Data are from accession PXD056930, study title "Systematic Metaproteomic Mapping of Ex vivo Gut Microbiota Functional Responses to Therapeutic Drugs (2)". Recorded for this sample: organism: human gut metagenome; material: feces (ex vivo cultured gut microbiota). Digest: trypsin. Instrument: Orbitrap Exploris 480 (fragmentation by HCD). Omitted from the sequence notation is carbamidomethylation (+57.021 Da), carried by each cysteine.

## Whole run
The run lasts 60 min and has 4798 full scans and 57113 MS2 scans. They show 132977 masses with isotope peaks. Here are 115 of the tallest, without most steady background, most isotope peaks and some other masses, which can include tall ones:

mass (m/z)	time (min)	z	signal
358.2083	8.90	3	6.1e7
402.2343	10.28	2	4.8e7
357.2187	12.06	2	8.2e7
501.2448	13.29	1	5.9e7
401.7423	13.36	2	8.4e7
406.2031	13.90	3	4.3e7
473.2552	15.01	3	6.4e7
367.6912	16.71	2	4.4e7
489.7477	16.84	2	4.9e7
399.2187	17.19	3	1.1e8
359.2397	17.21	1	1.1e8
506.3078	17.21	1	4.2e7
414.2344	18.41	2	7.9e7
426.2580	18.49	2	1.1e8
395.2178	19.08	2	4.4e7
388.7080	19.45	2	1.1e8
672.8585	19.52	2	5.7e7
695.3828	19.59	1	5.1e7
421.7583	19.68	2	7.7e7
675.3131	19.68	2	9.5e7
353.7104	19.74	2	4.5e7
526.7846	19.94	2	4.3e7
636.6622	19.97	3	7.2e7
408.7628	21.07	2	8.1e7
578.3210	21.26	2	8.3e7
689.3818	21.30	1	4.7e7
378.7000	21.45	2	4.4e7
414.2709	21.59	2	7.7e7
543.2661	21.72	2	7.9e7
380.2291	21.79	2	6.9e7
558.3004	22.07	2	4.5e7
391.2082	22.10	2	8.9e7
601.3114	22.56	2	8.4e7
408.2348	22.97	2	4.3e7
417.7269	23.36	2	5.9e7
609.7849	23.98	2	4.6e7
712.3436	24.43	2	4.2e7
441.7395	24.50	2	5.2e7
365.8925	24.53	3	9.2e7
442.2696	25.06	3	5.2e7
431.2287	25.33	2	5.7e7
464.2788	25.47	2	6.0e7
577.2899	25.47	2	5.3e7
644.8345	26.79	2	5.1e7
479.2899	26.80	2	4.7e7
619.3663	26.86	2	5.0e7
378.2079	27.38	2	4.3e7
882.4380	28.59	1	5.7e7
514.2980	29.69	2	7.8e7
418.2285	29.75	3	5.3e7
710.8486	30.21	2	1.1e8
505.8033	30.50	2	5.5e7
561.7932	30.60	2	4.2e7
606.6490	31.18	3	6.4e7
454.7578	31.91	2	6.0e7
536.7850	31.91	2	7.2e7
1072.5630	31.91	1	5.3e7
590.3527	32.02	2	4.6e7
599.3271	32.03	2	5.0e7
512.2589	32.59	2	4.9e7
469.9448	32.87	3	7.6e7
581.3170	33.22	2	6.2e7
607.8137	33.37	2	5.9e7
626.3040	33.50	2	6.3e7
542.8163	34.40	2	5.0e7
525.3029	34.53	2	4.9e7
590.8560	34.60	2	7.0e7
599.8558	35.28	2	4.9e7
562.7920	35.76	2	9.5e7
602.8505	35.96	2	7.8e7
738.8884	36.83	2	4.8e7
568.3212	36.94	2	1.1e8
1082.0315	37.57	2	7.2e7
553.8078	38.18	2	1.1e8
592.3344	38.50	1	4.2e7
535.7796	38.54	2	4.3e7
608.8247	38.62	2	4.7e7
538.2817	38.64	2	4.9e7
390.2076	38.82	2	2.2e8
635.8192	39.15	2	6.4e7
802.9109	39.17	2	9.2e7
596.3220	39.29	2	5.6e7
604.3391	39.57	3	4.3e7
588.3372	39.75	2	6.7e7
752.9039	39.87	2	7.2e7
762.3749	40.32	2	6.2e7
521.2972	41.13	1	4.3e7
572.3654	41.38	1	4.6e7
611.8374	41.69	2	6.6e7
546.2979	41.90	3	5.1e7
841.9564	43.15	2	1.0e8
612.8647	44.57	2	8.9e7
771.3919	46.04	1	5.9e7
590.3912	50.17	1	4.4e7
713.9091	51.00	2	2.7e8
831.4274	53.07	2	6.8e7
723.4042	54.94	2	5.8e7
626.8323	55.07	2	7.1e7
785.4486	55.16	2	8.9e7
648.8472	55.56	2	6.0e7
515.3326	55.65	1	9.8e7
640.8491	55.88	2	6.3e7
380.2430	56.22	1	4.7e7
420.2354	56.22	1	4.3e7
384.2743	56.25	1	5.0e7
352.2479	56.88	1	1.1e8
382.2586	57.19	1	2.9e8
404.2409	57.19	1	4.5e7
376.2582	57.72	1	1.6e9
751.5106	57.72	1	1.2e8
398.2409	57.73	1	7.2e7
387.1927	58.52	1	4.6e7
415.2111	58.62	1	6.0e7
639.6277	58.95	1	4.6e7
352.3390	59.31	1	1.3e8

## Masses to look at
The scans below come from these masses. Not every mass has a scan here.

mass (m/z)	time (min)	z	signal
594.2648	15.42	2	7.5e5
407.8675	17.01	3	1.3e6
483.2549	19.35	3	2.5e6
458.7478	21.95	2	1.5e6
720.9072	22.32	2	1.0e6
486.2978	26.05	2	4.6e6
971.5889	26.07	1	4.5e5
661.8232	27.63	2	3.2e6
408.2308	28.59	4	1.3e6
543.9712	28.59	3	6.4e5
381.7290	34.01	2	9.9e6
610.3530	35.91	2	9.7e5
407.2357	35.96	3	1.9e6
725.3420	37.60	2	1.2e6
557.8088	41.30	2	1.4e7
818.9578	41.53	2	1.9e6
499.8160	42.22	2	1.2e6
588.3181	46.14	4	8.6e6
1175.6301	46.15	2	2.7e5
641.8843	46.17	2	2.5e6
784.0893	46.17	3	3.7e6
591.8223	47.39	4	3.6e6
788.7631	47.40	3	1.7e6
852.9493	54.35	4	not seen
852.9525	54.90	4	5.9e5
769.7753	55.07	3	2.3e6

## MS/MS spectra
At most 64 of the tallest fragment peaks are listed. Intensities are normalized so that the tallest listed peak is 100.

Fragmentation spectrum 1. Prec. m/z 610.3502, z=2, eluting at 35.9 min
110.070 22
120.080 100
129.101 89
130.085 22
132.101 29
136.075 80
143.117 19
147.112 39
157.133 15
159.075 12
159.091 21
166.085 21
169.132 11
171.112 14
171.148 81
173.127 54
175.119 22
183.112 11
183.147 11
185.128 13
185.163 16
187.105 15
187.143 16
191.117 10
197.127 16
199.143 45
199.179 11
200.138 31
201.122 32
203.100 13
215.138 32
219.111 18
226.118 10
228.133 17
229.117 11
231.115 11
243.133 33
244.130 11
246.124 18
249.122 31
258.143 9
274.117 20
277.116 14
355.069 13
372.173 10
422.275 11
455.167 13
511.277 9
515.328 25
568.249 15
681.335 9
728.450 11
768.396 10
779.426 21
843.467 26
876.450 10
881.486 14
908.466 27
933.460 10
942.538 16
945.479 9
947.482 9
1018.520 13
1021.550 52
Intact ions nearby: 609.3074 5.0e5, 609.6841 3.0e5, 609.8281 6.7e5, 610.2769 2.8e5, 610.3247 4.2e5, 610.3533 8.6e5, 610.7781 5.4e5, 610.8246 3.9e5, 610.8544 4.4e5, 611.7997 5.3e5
Annotated peaks:
- y1 +K, 147.112
- y3 +KF, 422.275
- y6 +ELD, 779.426
- y7 +E, 908.466
- y8 +L, 1021.550
- y8²⁺, 511.277
- b2 +VV, 199.143
- y1-H2O, 129.101
- y1-NH3, 130.085
- a2, 171.148
- int. LEE, 372.173
- F immonium, 120.080
First choice: VVLEELDKFK, probability 0.99

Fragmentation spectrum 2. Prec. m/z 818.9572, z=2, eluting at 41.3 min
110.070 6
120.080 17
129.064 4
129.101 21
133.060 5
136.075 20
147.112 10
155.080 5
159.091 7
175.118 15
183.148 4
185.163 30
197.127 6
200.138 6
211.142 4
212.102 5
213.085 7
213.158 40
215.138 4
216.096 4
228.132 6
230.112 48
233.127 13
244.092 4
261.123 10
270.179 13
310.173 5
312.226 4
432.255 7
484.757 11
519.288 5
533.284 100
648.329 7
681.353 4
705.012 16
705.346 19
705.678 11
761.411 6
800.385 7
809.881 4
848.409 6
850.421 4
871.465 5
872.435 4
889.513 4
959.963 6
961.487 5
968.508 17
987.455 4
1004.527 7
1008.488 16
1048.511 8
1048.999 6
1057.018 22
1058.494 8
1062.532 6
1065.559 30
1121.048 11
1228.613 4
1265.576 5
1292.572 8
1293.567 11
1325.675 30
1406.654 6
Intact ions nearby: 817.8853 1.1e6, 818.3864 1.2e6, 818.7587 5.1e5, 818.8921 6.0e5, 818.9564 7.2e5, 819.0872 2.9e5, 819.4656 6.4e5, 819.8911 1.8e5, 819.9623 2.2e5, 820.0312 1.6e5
Annotated peaks:
- y1 +R, 175.118
- y4 +VSA, 432.255
- y9, 871.465
- y10 +P, 968.508
- y10²⁺, 484.757
- y11 +P, 1065.559
- y11²⁺, 533.284
- y12 +Y, 1228.613
- y13 +P, 1325.675
- b2 +IV, 213.158
- b3 +V, 312.226
- a2, 185.163
- int. PG, 155.080
- int. PL-CO, 183.148
- int. VP, 197.127
- int. PL, 211.142
- int. PGG, 212.102
- int. PY-CO, 233.127
- int. PY, 261.123
- int. PPGGPL, 519.288
- Y immonium, 136.075
First choice: IVVPYPPGGPLDVSAR, probability 0.99

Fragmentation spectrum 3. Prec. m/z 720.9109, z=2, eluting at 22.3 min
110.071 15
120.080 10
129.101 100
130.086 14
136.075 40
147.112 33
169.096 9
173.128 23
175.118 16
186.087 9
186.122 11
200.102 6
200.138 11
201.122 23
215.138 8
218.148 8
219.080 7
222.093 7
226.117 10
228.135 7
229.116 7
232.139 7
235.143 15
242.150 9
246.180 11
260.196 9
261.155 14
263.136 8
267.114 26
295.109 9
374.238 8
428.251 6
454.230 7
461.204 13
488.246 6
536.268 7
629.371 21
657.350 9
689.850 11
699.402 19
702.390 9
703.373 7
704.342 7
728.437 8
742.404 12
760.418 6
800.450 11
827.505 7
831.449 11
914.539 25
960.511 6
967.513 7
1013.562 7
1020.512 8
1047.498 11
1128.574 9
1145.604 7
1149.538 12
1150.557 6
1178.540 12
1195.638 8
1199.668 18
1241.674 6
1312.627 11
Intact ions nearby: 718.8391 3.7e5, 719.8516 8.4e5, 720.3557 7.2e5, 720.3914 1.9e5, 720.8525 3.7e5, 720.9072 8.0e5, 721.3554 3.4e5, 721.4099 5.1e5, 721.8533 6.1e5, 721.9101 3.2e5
Annotated peaks:
- y1 +K, 147.112
- y2 +V, 246.180
- y6, 699.402
- y7 +T, 800.450
- y9 +NV, 1013.562
- y10 +D, 1128.574
- y11 +L, 1241.674
- b2 +KA, 200.138
- b4 +LD, 428.251
- b7 +NVT, 742.404
- b9 +PQ, 967.513
- b11 +VE, 1195.638
- y1-H2O, 129.101
- y1-NH3, 130.086
First choice: KALDNVTPQVEVK, probability 0.99

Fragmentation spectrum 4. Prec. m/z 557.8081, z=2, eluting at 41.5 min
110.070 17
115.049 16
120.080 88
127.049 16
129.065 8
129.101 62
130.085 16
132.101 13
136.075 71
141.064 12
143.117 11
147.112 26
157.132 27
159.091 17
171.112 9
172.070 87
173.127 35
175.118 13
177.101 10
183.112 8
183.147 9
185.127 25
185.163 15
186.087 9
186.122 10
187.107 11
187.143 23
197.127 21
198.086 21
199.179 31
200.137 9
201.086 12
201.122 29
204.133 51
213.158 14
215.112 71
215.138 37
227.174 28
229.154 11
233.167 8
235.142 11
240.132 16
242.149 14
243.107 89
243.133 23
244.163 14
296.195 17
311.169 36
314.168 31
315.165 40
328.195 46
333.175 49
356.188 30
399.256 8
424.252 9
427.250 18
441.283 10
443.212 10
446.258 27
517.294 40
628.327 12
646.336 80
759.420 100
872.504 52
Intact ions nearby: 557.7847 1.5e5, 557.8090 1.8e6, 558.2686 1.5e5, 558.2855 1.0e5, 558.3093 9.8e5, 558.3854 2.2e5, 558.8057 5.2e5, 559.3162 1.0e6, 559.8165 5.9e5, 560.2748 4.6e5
Annotated peaks: -
First choice: not identified

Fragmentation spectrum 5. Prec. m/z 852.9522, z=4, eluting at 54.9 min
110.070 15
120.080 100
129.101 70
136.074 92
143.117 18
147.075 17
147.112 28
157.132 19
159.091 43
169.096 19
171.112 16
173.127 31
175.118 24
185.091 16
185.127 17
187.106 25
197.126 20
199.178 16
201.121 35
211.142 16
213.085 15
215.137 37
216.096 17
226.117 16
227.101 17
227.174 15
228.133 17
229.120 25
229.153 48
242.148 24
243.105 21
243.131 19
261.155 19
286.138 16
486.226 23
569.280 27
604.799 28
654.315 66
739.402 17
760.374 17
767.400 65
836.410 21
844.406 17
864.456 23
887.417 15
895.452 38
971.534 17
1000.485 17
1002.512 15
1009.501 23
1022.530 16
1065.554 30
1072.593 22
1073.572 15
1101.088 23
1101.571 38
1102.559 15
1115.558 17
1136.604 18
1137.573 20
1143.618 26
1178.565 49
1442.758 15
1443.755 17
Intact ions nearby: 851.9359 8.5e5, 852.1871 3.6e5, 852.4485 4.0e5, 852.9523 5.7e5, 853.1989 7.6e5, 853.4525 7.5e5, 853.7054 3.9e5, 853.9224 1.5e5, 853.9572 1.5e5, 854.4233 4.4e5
Annotated peaks:
- y1 +K, 147.112
- y2 +N, 261.155
- y6, 760.374
- y9 +ALK, 1072.593
- y10 +A, 1143.618
- y13 +DAL, 1442.758
- y16²⁺ +GDI, 864.456
- y18²⁺ +TL, 971.534
- y20²⁺ +ST, 1065.554
- y21²⁺ +A, 1101.088
- y22²⁺ +A, 1136.604
- b4, 486.226
- b6 +PA, 654.315
- b7 +I, 767.400
- b8 +Q, 895.452
- b9 +N, 1009.501
- b10 +Q, 1137.573
- b10²⁺, 569.280
- b11²⁺ +A, 604.799
- y1-H2O, 129.101
- a7, 739.402
- int. LGD, 286.138
- y13 iso1, 1443.755
First choice: REEAPAIQNQAASTTLGDIDALAALKEQLENK, probability 0.90

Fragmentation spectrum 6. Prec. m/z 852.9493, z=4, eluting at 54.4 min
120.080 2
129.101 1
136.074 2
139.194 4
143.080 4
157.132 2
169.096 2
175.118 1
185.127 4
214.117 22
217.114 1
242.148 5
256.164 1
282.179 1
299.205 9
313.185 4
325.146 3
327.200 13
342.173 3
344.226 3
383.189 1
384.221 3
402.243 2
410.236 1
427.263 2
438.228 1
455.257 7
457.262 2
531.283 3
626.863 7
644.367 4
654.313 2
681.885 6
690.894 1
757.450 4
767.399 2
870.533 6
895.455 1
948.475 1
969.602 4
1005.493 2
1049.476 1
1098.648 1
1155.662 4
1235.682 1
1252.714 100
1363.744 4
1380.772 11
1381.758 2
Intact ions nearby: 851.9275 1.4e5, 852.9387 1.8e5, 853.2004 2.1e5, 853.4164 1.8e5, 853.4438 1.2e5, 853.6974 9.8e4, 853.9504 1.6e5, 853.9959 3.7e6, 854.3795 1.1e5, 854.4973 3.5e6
Same precursor as scan 5. Shared peaks include that scan's b6, b7 and b8.
Annotated peaks:
- b6, 654.313
- b7 +I, 767.399
- b8 +Q, 895.455
- y1-H2O, 129.101
First choice: REEAPAIQNQAASTTLGDIDALAALKEQLENK, probability 0.60

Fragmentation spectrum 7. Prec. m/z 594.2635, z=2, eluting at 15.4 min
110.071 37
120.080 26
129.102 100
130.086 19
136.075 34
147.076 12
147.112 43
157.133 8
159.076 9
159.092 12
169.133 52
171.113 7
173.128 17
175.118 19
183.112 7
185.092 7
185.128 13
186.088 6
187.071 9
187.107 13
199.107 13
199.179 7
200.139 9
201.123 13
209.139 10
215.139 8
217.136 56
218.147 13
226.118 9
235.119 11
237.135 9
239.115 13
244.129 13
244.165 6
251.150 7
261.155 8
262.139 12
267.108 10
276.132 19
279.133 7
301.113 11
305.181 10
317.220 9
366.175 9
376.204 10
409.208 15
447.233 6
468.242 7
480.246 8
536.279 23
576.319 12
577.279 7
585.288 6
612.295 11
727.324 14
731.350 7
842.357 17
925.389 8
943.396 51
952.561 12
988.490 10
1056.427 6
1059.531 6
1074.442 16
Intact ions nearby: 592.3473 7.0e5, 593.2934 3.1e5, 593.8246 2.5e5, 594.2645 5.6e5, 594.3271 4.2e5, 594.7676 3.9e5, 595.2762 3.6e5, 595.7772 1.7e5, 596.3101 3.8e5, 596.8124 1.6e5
Annotated peaks:
- y1 +K, 147.112
- y3 +GT, 305.181
- y4 +Y, 468.242
- y6 +GS, 612.295
- y7 +D, 727.324
- y8 +D, 842.357
- y9 +T, 943.396
- y10 +M, 1074.442
- y1-H2O, 129.102
- y1-NH3, 130.086
- y9-H2O, 925.389
- y10-H2O, 1056.427
- a2, 217.136
- Y immonium, 136.075
First choice: IMTDDGSYGTK, probability 0.99

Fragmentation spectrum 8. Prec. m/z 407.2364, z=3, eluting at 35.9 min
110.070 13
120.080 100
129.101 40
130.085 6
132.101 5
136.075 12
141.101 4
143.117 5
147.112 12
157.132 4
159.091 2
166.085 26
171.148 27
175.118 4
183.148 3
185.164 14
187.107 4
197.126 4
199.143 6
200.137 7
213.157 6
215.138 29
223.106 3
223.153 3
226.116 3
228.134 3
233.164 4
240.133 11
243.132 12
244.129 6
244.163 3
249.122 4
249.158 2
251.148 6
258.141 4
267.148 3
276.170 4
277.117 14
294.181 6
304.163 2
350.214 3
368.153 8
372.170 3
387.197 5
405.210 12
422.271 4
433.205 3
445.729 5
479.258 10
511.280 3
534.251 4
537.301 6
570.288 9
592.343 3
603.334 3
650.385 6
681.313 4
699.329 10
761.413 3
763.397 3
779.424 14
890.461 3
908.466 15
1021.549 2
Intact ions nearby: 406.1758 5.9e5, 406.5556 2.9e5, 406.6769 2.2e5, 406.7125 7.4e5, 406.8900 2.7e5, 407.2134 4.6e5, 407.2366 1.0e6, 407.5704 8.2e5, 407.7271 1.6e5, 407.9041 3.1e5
Same neutral mass as scan 1, in a different charge state and at about the same time. Recurring here: scan 1's b2, y1, y3, y6, y7, y8 and y8²⁺.
Annotated peaks:
- y1 +K, 147.112
- y2 +F, 294.181
- y3 +K, 422.271
- y4 +D, 537.301
- y5 +L, 650.385
- y6 +E, 779.424
- y7 +E, 908.466
- y8 +L, 1021.549
- y8²⁺, 511.280
- b2 +VV, 199.143
- y1-H2O, 129.101
- y1-NH3, 130.085
- y2-H2O, 276.170
- y6-H2O, 761.413
- y7-H2O, 890.461
- y7-H2O²⁺, 445.729
- a2, 171.148
- F immonium, 120.080
First choice: VVLEELDKFK, probability 0.99

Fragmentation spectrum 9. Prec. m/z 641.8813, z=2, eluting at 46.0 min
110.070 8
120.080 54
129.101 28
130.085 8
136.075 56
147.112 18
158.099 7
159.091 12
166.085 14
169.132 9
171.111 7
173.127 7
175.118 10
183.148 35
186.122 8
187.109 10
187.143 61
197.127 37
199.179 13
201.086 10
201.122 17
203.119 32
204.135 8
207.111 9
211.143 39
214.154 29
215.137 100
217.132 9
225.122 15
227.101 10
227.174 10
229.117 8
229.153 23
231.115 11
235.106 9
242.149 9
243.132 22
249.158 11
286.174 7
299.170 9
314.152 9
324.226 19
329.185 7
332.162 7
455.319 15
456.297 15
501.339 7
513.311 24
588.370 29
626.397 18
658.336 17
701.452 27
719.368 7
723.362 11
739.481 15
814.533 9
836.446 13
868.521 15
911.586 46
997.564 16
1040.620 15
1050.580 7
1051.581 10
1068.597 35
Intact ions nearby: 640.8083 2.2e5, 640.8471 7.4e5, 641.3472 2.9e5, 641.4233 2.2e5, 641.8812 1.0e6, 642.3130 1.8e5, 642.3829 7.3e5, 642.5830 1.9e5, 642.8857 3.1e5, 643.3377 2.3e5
Annotated peaks:
- y1 +K, 147.112
- y5, 501.339
- y6 +S, 588.370
- y7 +L, 701.452
- y8 +L, 814.533
- y9 +P, 911.586
- y9²⁺, 456.297
- y10 +E, 1040.620
- b2 +EI, 243.132
- y1-H2O, 129.101
- y1-NH3, 130.085
- y6-NH3²⁺, 286.174
- b2-H2O, 225.122
- a2, 215.137
- int. AGL, 242.149
- int. PLL, 324.226
First choice: EIEPLLSAGLIK, probability 0.99

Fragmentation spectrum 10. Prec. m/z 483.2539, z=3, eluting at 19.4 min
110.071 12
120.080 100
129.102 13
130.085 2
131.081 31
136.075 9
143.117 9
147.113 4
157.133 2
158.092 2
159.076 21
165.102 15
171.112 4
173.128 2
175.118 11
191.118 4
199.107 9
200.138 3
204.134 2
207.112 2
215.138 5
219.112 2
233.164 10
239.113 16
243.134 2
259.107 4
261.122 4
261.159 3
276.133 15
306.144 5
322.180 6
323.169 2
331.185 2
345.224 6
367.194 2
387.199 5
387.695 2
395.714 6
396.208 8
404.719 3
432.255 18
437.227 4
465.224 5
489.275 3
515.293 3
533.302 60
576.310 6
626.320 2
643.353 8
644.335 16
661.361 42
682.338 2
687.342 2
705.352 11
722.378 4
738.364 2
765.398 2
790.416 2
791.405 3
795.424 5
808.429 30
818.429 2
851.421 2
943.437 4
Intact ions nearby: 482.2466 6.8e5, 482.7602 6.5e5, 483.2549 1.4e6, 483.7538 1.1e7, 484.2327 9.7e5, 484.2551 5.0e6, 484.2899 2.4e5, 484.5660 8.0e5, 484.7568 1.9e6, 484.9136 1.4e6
Annotated peaks: -
First choice: not identified

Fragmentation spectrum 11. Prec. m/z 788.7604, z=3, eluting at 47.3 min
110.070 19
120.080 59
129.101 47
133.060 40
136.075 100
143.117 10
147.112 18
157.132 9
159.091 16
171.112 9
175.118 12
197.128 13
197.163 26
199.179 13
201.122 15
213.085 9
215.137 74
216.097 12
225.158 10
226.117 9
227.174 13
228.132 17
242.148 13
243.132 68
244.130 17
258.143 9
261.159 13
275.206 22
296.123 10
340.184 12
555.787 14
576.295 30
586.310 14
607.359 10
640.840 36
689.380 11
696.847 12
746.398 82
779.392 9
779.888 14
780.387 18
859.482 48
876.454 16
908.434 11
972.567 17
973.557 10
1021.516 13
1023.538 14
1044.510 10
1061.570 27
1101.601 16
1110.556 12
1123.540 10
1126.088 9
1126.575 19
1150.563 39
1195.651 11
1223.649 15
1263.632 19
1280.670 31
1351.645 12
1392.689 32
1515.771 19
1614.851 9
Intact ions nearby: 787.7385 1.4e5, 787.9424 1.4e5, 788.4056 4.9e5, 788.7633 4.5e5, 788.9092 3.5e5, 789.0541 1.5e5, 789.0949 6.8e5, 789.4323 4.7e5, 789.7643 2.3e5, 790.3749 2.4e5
Annotated peaks:
- y1 +K, 147.112
- y2 +K, 275.206
- y5 +GED, 576.295
- y6 +L, 689.380
- y7 +G, 746.398
- y8 +L, 859.482
- y9 +I, 972.567
- y10 +E, 1101.601
- y14, 1515.771
- y15 +V, 1614.851
- y16²⁺ +H, 876.454
- y20²⁺, 1061.570
- y21²⁺ +E, 1126.088
- b2 +IE, 243.132
- b10, 1021.516
- b13 +E[+14.0157]VE, 1392.689
- b13²⁺, 696.847
- y1-H2O, 129.101
- a2, 215.137
- int. GLG, 228.132
- int. SGI, 258.143
- H immonium, 110.070
First choice: IESGIIHVGDE[+14.0157]VEILGLGEDKK, probability 0.45 / IESGIIHVGDEVE[+14.0157]ILGLGEDKK, probability 0.15 / IESGIIHVGD[+14.0157]EVEILGLGEDKK, probability 0.10
The peaks do not settle the modification site.

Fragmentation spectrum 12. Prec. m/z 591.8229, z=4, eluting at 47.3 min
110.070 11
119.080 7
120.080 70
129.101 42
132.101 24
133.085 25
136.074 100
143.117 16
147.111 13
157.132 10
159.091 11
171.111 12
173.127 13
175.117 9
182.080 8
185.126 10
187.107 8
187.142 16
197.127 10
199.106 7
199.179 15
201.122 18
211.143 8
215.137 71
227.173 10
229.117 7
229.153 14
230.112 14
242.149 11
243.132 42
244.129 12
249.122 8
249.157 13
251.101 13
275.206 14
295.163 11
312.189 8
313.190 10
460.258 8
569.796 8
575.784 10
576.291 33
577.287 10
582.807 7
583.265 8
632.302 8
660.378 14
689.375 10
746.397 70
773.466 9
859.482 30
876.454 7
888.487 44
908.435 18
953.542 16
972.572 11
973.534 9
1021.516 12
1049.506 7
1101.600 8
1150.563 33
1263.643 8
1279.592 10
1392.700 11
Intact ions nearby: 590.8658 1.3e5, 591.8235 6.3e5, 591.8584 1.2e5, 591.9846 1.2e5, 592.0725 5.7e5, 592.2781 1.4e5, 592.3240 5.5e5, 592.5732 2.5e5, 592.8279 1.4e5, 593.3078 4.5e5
Annotated peaks: -
First choice: unknown

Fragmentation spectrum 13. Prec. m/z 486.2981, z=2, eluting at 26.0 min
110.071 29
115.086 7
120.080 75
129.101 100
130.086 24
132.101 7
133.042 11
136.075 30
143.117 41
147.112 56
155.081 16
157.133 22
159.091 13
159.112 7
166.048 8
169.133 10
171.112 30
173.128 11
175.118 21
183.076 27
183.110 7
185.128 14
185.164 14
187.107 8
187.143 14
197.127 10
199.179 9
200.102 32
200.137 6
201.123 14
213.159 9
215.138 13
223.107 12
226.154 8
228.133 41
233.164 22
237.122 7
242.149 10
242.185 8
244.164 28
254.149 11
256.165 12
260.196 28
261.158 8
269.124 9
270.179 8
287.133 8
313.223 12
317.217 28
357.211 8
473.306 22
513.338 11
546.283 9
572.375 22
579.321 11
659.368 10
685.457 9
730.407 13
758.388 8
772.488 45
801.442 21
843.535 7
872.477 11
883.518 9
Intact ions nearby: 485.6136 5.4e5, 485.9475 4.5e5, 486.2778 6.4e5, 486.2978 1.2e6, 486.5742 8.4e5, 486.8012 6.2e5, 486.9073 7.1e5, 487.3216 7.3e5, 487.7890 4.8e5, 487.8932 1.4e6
Annotated peaks:
- y1 +K, 147.112
- y2 +L, 260.196
- y3 +G, 317.217
- y5 +GV, 473.306
- y6 +V, 572.375
- y7 +I, 685.457
- y8 +S, 772.488
- b2 +AQ, 200.102
- b3 +S, 287.133
- y1-H2O, 129.101
- y1-NH3, 130.086
- y2-H2O, 242.185
- y9-NH3, 883.518
- b2-NH3, 183.076
- b3-H2O, 269.124
- int. VGV, 256.165
- int. IVG, 270.179
- int. SIVG, 357.211
First choice: AQSIVGVGLK, probability 0.99

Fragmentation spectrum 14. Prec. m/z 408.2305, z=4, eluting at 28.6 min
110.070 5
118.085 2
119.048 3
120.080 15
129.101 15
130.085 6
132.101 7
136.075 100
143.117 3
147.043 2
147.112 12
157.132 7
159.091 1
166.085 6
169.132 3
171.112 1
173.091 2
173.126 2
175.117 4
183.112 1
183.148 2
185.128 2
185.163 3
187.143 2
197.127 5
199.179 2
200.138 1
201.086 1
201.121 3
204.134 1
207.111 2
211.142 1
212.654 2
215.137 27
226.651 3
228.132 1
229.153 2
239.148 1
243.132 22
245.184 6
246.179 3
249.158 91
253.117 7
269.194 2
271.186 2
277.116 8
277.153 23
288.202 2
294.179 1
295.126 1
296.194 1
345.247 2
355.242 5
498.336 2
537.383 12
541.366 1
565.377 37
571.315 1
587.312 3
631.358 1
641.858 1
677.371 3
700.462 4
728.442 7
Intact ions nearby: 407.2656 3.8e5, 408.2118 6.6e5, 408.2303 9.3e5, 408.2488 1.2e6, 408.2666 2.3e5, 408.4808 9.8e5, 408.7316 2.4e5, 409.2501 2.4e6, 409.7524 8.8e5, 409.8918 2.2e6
Annotated peaks:
- y1 +K, 147.112
- y2 +V, 246.179
- y3 +V, 345.247
- y3²⁺, 173.126
- y5 +PV, 541.366
- y5²⁺, 271.186
- y11²⁺, 641.858
- y12²⁺ +A, 677.371
- b2 +YL, 277.153
- y1-H2O, 129.101
- y1-NH3, 130.085
- y2-NH3, 229.153
- a2, 249.158
- int. LA-CO, 157.132
- int. PV-CO, 169.132
- int. AE-CO, 173.091
- int. LA, 185.128
- int. PV, 197.127
- int. KA, 200.138
- int. AE, 201.086
- int. PVV, 296.194
- H immonium, 110.070
- F immonium, 120.080
- Y immonium, 136.075
First choice: YLAEEHFKAPVVVK, probability 0.90

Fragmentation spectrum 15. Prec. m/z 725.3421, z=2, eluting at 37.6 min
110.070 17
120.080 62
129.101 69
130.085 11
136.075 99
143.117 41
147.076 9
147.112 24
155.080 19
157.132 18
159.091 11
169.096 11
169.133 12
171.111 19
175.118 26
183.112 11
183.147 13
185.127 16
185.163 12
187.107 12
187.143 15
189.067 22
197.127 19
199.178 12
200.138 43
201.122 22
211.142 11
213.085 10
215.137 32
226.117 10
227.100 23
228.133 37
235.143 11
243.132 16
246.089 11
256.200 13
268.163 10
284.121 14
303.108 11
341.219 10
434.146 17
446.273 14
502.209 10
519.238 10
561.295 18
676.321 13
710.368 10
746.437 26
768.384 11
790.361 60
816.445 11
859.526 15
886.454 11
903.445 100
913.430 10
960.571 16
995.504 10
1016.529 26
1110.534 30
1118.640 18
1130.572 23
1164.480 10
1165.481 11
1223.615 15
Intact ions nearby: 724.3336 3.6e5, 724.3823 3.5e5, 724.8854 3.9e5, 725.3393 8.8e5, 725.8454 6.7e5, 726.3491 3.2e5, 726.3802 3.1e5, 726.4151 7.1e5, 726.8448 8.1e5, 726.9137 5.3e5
Annotated peaks:
- y1 +R, 175.118
- y4 +ITG, 446.273
- y5 +D, 561.295
- y6 +D, 676.321
- y7 +N, 790.361
- y8 +I, 903.445
- y9 +I, 1016.529
- y10 +N, 1130.572
- b2 +MG, 189.067
- b4 +MN, 434.146
- int. GMN, 303.108
First choice: MGMNIINDDITGR, probability 0.99

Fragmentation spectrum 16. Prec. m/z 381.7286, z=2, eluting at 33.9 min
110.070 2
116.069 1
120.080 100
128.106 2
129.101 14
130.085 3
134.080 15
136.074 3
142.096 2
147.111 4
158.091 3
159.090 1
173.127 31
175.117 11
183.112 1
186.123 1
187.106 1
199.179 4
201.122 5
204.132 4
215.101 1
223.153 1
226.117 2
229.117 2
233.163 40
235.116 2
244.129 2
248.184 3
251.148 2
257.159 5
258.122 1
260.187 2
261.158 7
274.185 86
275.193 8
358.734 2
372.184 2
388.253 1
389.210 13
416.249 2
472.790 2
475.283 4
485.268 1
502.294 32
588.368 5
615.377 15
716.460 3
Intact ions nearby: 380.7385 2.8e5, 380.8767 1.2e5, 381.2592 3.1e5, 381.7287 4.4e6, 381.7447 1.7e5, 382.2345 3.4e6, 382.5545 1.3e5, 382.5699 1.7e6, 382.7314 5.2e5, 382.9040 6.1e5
Annotated peaks:
- y1 +K, 147.111
- y2 +G, 204.132
- y4 +QG, 389.210
- b2 +LF, 261.158
- b4 +LQ, 502.294
- y1-H2O, 129.101
- y1-NH3, 130.085
- y2-H2O, 186.123
- y2-NH3, 187.106
- y3-NH3, 244.129
- y4-NH3, 372.184
- b4-NH3, 485.268
- a2, 233.163
- F immonium, 120.080
First choice: LFLQGGK, probability 0.60 / LFQGLGK, probability 0.30
The fragments do not clearly separate these candidates.

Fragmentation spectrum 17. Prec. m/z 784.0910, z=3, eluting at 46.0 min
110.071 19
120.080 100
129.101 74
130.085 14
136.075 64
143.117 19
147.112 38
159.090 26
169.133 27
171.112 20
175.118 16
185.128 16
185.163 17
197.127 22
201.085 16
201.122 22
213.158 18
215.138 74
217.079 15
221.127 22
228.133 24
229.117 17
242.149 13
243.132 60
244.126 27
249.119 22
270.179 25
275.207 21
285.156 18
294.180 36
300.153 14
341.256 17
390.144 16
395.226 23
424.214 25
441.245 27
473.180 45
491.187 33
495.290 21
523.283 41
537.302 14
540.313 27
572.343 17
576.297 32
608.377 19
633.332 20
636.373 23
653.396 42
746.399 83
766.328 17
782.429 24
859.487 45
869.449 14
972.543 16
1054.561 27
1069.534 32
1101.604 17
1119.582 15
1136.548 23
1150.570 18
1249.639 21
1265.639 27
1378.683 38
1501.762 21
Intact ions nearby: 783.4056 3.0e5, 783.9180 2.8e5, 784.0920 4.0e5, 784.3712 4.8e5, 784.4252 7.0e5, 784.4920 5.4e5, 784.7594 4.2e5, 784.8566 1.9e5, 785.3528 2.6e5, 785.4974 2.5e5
Annotated peaks:
- y1 +K, 147.112
- y2 +K, 275.207
- y5 +GED, 576.297
- y7 +GL, 746.399
- y8 +L, 859.487
- y10 +EI, 1101.604
- y14, 1501.762
- y16²⁺ +HV, 869.449
- y20²⁺, 1054.561
- b2 +IE, 243.132
- b11, 1150.570
- b12 +V, 1249.639
- b13 +E, 1378.683
- y1-H2O, 129.101
- y1-NH3, 130.085
- a2, 215.138
- int. GLG, 228.133
- int. LGE, 300.153
- H immonium, 110.071
First choice: IESGIIHVGDEVEILGLGEDKK, probability 0.99

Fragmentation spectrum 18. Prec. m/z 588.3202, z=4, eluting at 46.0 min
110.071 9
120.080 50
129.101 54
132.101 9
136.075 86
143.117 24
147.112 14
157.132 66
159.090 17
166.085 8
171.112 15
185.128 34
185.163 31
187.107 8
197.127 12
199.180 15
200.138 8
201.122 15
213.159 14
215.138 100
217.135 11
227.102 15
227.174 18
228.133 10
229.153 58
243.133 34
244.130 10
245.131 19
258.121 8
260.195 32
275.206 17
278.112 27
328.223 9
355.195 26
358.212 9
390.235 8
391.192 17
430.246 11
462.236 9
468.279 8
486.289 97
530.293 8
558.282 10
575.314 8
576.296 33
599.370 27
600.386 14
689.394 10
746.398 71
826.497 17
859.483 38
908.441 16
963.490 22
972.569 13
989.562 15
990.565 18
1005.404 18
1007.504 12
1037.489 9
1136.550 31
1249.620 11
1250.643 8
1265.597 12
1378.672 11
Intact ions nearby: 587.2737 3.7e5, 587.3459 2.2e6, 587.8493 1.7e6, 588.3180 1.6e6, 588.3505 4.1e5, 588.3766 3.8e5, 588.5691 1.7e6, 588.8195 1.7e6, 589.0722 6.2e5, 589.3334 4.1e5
The same neutral mass as scan 17, at another charge and at about the same time. Recurring here: scan 17's b2, b12, b13, y1, y2, y5, y7 and y8.
Annotated peaks:
- y1 +K, 147.112
- y2 +K, 275.206
- y3 +D, 390.235
- y5 +GE, 576.296
- y7 +GL, 746.398
- y8 +L, 859.483
- y8²⁺, 430.246
- y9 +I, 972.569
- b2 +IE, 243.133
- b12, 1249.620
- b13 +E, 1378.672
- y1-H2O, 129.101
- y3-NH3²⁺, 187.107
- y5-H2O, 558.282
- a2, 215.138
- int. GLG, 228.133
- H immonium, 110.071
First choice: IESGIIHVGDEVEILGLGEDKK, probability 0.90

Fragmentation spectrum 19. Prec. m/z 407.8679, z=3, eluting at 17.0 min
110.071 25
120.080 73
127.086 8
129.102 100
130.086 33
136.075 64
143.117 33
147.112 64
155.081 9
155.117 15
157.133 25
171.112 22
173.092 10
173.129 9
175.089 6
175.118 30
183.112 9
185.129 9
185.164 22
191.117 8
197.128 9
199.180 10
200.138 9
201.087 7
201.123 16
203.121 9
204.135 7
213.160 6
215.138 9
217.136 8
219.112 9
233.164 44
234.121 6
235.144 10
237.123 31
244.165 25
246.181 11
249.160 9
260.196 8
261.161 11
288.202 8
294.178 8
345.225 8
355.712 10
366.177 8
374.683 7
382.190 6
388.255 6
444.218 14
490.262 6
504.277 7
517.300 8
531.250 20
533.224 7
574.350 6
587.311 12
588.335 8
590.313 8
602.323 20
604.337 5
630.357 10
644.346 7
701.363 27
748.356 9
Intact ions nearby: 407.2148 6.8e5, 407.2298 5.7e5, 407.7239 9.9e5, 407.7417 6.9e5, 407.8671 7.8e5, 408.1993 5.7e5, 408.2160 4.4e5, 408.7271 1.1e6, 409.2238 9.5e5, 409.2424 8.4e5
Annotated peaks:
- y1 +K, 147.112
- y6²⁺, 382.190
- y1-H2O, 129.102
- y1-NH3, 130.086
- a2, 203.121
- H immonium, 110.071
- Y immonium, 136.075
First choice: VMLDHYSQTK, probability 0.40

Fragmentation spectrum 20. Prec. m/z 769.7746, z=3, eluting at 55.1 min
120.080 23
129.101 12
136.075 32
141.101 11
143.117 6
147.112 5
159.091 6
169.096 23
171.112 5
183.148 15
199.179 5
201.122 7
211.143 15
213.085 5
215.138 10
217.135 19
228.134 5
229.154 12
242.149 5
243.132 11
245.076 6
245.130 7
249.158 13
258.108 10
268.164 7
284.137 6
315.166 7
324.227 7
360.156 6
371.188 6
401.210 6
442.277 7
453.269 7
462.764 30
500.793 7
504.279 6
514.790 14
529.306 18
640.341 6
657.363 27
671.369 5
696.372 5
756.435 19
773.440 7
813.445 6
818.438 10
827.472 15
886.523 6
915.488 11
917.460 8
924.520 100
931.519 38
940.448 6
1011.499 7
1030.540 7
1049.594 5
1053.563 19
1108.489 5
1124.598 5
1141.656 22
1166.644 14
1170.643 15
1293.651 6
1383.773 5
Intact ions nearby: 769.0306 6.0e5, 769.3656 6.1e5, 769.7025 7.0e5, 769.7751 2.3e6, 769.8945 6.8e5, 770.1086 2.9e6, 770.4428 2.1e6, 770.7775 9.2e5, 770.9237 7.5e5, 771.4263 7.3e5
Annotated peaks:
- y2 +PL, 229.154
- y4 +GR, 442.277
- y5 +S, 529.306
- y6 +Q, 657.363
- y7 +V, 756.435
- y8 +A, 827.472
- y9 +P, 924.520
- y9²⁺, 462.764
- y10 +E, 1053.563
- y11 +L, 1166.644
- b2 +IS, 201.122
- b3 +N, 315.166
- b6 +LKD, 671.369
- b7 +F, 818.438
- b8 +L, 931.519
- b9²⁺ +P, 514.790
- b10 +I, 1141.656
- b12 +LE, 1383.773
- y2-H2O, 211.143
- y6-NH3, 640.341
- b7-NH3²⁺, 401.210
- int. PA-CO, 141.101
- int. AV-CO, 143.117
- int. PA, 169.096
- int. AV, 171.112
- int. LE-CO, 215.138
- int. NL, 228.134
- int. LE, 243.132
- int. PAV, 268.164
- int. LPI, 324.227
- int. PILE, 453.269
- int. LKDF, 504.279
- F immonium, 120.080
First choice: ISNLKDFLPILEPAVQSGRPL, probability 0.99

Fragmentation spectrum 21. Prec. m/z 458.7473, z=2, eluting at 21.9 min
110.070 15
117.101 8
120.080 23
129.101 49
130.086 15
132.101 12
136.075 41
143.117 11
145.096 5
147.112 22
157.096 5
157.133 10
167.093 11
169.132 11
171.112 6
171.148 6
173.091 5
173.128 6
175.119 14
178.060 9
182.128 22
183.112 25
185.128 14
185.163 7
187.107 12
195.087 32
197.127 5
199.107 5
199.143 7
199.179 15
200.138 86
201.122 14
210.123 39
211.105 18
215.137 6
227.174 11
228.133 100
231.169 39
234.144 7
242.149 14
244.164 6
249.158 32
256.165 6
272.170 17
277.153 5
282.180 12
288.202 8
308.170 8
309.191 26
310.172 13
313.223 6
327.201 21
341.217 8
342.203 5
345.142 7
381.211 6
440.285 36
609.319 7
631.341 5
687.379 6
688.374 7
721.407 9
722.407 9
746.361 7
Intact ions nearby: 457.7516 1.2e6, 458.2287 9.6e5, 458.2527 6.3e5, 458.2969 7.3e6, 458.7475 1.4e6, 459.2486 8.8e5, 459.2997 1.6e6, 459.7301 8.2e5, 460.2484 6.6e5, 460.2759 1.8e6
Annotated peaks:
- y1 +K, 147.112
- y2 +S, 234.144
- y3 +F, 381.211
- y5 +ID, 609.319
- y6 +I, 722.407
- b2 +GH, 195.087
- b3 +I, 308.170
- y1-H2O, 129.101
- y1-NH3, 130.086
- a2, 167.093
- H immonium, 110.070
- F immonium, 120.080
First choice: GHIIDFSK, probability 0.70

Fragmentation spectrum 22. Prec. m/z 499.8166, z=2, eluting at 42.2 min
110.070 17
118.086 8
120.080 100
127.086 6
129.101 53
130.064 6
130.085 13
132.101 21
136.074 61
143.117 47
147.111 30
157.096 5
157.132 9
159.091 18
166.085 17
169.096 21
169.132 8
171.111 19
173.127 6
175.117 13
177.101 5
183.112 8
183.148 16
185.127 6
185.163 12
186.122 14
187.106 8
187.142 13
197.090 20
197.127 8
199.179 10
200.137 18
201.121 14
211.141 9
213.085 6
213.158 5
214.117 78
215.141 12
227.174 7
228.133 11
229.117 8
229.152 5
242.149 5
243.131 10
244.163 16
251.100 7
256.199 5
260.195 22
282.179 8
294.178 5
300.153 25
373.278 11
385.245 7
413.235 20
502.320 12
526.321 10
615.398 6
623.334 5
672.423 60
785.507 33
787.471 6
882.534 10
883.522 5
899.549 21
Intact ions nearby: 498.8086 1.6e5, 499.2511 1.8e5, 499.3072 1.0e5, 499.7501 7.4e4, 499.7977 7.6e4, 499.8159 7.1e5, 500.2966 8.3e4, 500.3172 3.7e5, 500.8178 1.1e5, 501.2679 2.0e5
Annotated peaks:
- y1 +K, 147.111
- y2 +L, 260.195
- y3 +I, 373.278
- y4 +E, 502.320
- y5 +L, 615.398
- y6 +G, 672.423
- y7 +I, 785.507
- y8 +N, 899.549
- b2 +VN, 214.117
- y1-H2O, 129.101
- y1-NH3, 130.085
- b2-NH3, 197.090
- a2, 186.122
- int. GLE, 300.153
- int. IGLE, 413.235
First choice: VNIGLEILK, probability 0.95

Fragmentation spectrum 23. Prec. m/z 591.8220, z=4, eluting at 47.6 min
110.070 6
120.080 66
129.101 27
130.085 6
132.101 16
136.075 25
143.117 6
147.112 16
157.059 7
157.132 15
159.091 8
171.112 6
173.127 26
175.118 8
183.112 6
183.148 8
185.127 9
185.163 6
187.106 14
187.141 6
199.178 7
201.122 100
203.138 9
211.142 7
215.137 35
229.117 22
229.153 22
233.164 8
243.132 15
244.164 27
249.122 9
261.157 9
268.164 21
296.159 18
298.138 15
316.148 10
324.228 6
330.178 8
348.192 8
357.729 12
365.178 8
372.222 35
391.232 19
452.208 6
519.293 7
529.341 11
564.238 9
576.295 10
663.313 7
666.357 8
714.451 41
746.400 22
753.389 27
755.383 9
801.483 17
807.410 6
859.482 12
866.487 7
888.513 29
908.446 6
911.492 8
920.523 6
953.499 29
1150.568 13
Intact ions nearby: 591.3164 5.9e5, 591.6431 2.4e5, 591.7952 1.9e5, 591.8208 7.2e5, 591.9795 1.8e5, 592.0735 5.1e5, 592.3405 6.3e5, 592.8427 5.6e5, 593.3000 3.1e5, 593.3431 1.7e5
Annotated peaks: -
First choice: unknown

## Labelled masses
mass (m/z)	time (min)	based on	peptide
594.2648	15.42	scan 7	IMTDDGSYGTK
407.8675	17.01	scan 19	VMLDHYSQTK (only a guess)
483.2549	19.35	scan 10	not assigned
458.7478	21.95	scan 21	GHIIDFSK (uncertain)
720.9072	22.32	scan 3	KALDNVTPQVEVK
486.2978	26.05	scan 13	AQSIVGVGLK
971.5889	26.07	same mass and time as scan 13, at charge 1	AQSIVGVGLK
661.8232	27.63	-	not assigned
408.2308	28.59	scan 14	YLAEEHFKAPVVVK
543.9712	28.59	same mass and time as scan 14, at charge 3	YLAEEHFKAPVVVK
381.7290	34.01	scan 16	LFLQGGK (uncertain)
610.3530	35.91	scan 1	VVLEELDKFK
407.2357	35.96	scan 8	VVLEELDKFK
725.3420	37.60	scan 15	MGMNIINDDITGR
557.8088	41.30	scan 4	not assigned
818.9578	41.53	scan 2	IVVPYPPGGPLDVSAR
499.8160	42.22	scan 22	VNIGLEILK
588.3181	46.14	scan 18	IESGIIHVGDEVEILGLGEDKK
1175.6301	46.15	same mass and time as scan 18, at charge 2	IESGIIHVGDEVEILGLGEDKK
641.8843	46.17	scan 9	EIEPLLSAGLIK
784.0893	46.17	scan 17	IESGIIHVGDEVEILGLGEDKK
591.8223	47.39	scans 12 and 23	not assigned
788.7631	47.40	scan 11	IESGIIHVGDE[+14.0157]VEILGLGEDKK (only a guess)
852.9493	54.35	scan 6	REEAPAIQNQAASTTLGDIDALAALKEQLENK (uncertain)
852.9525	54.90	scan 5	REEAPAIQNQAASTTLGDIDALAALKEQLENK
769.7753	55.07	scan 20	ISNLKDFLPILEPAVQSGRPL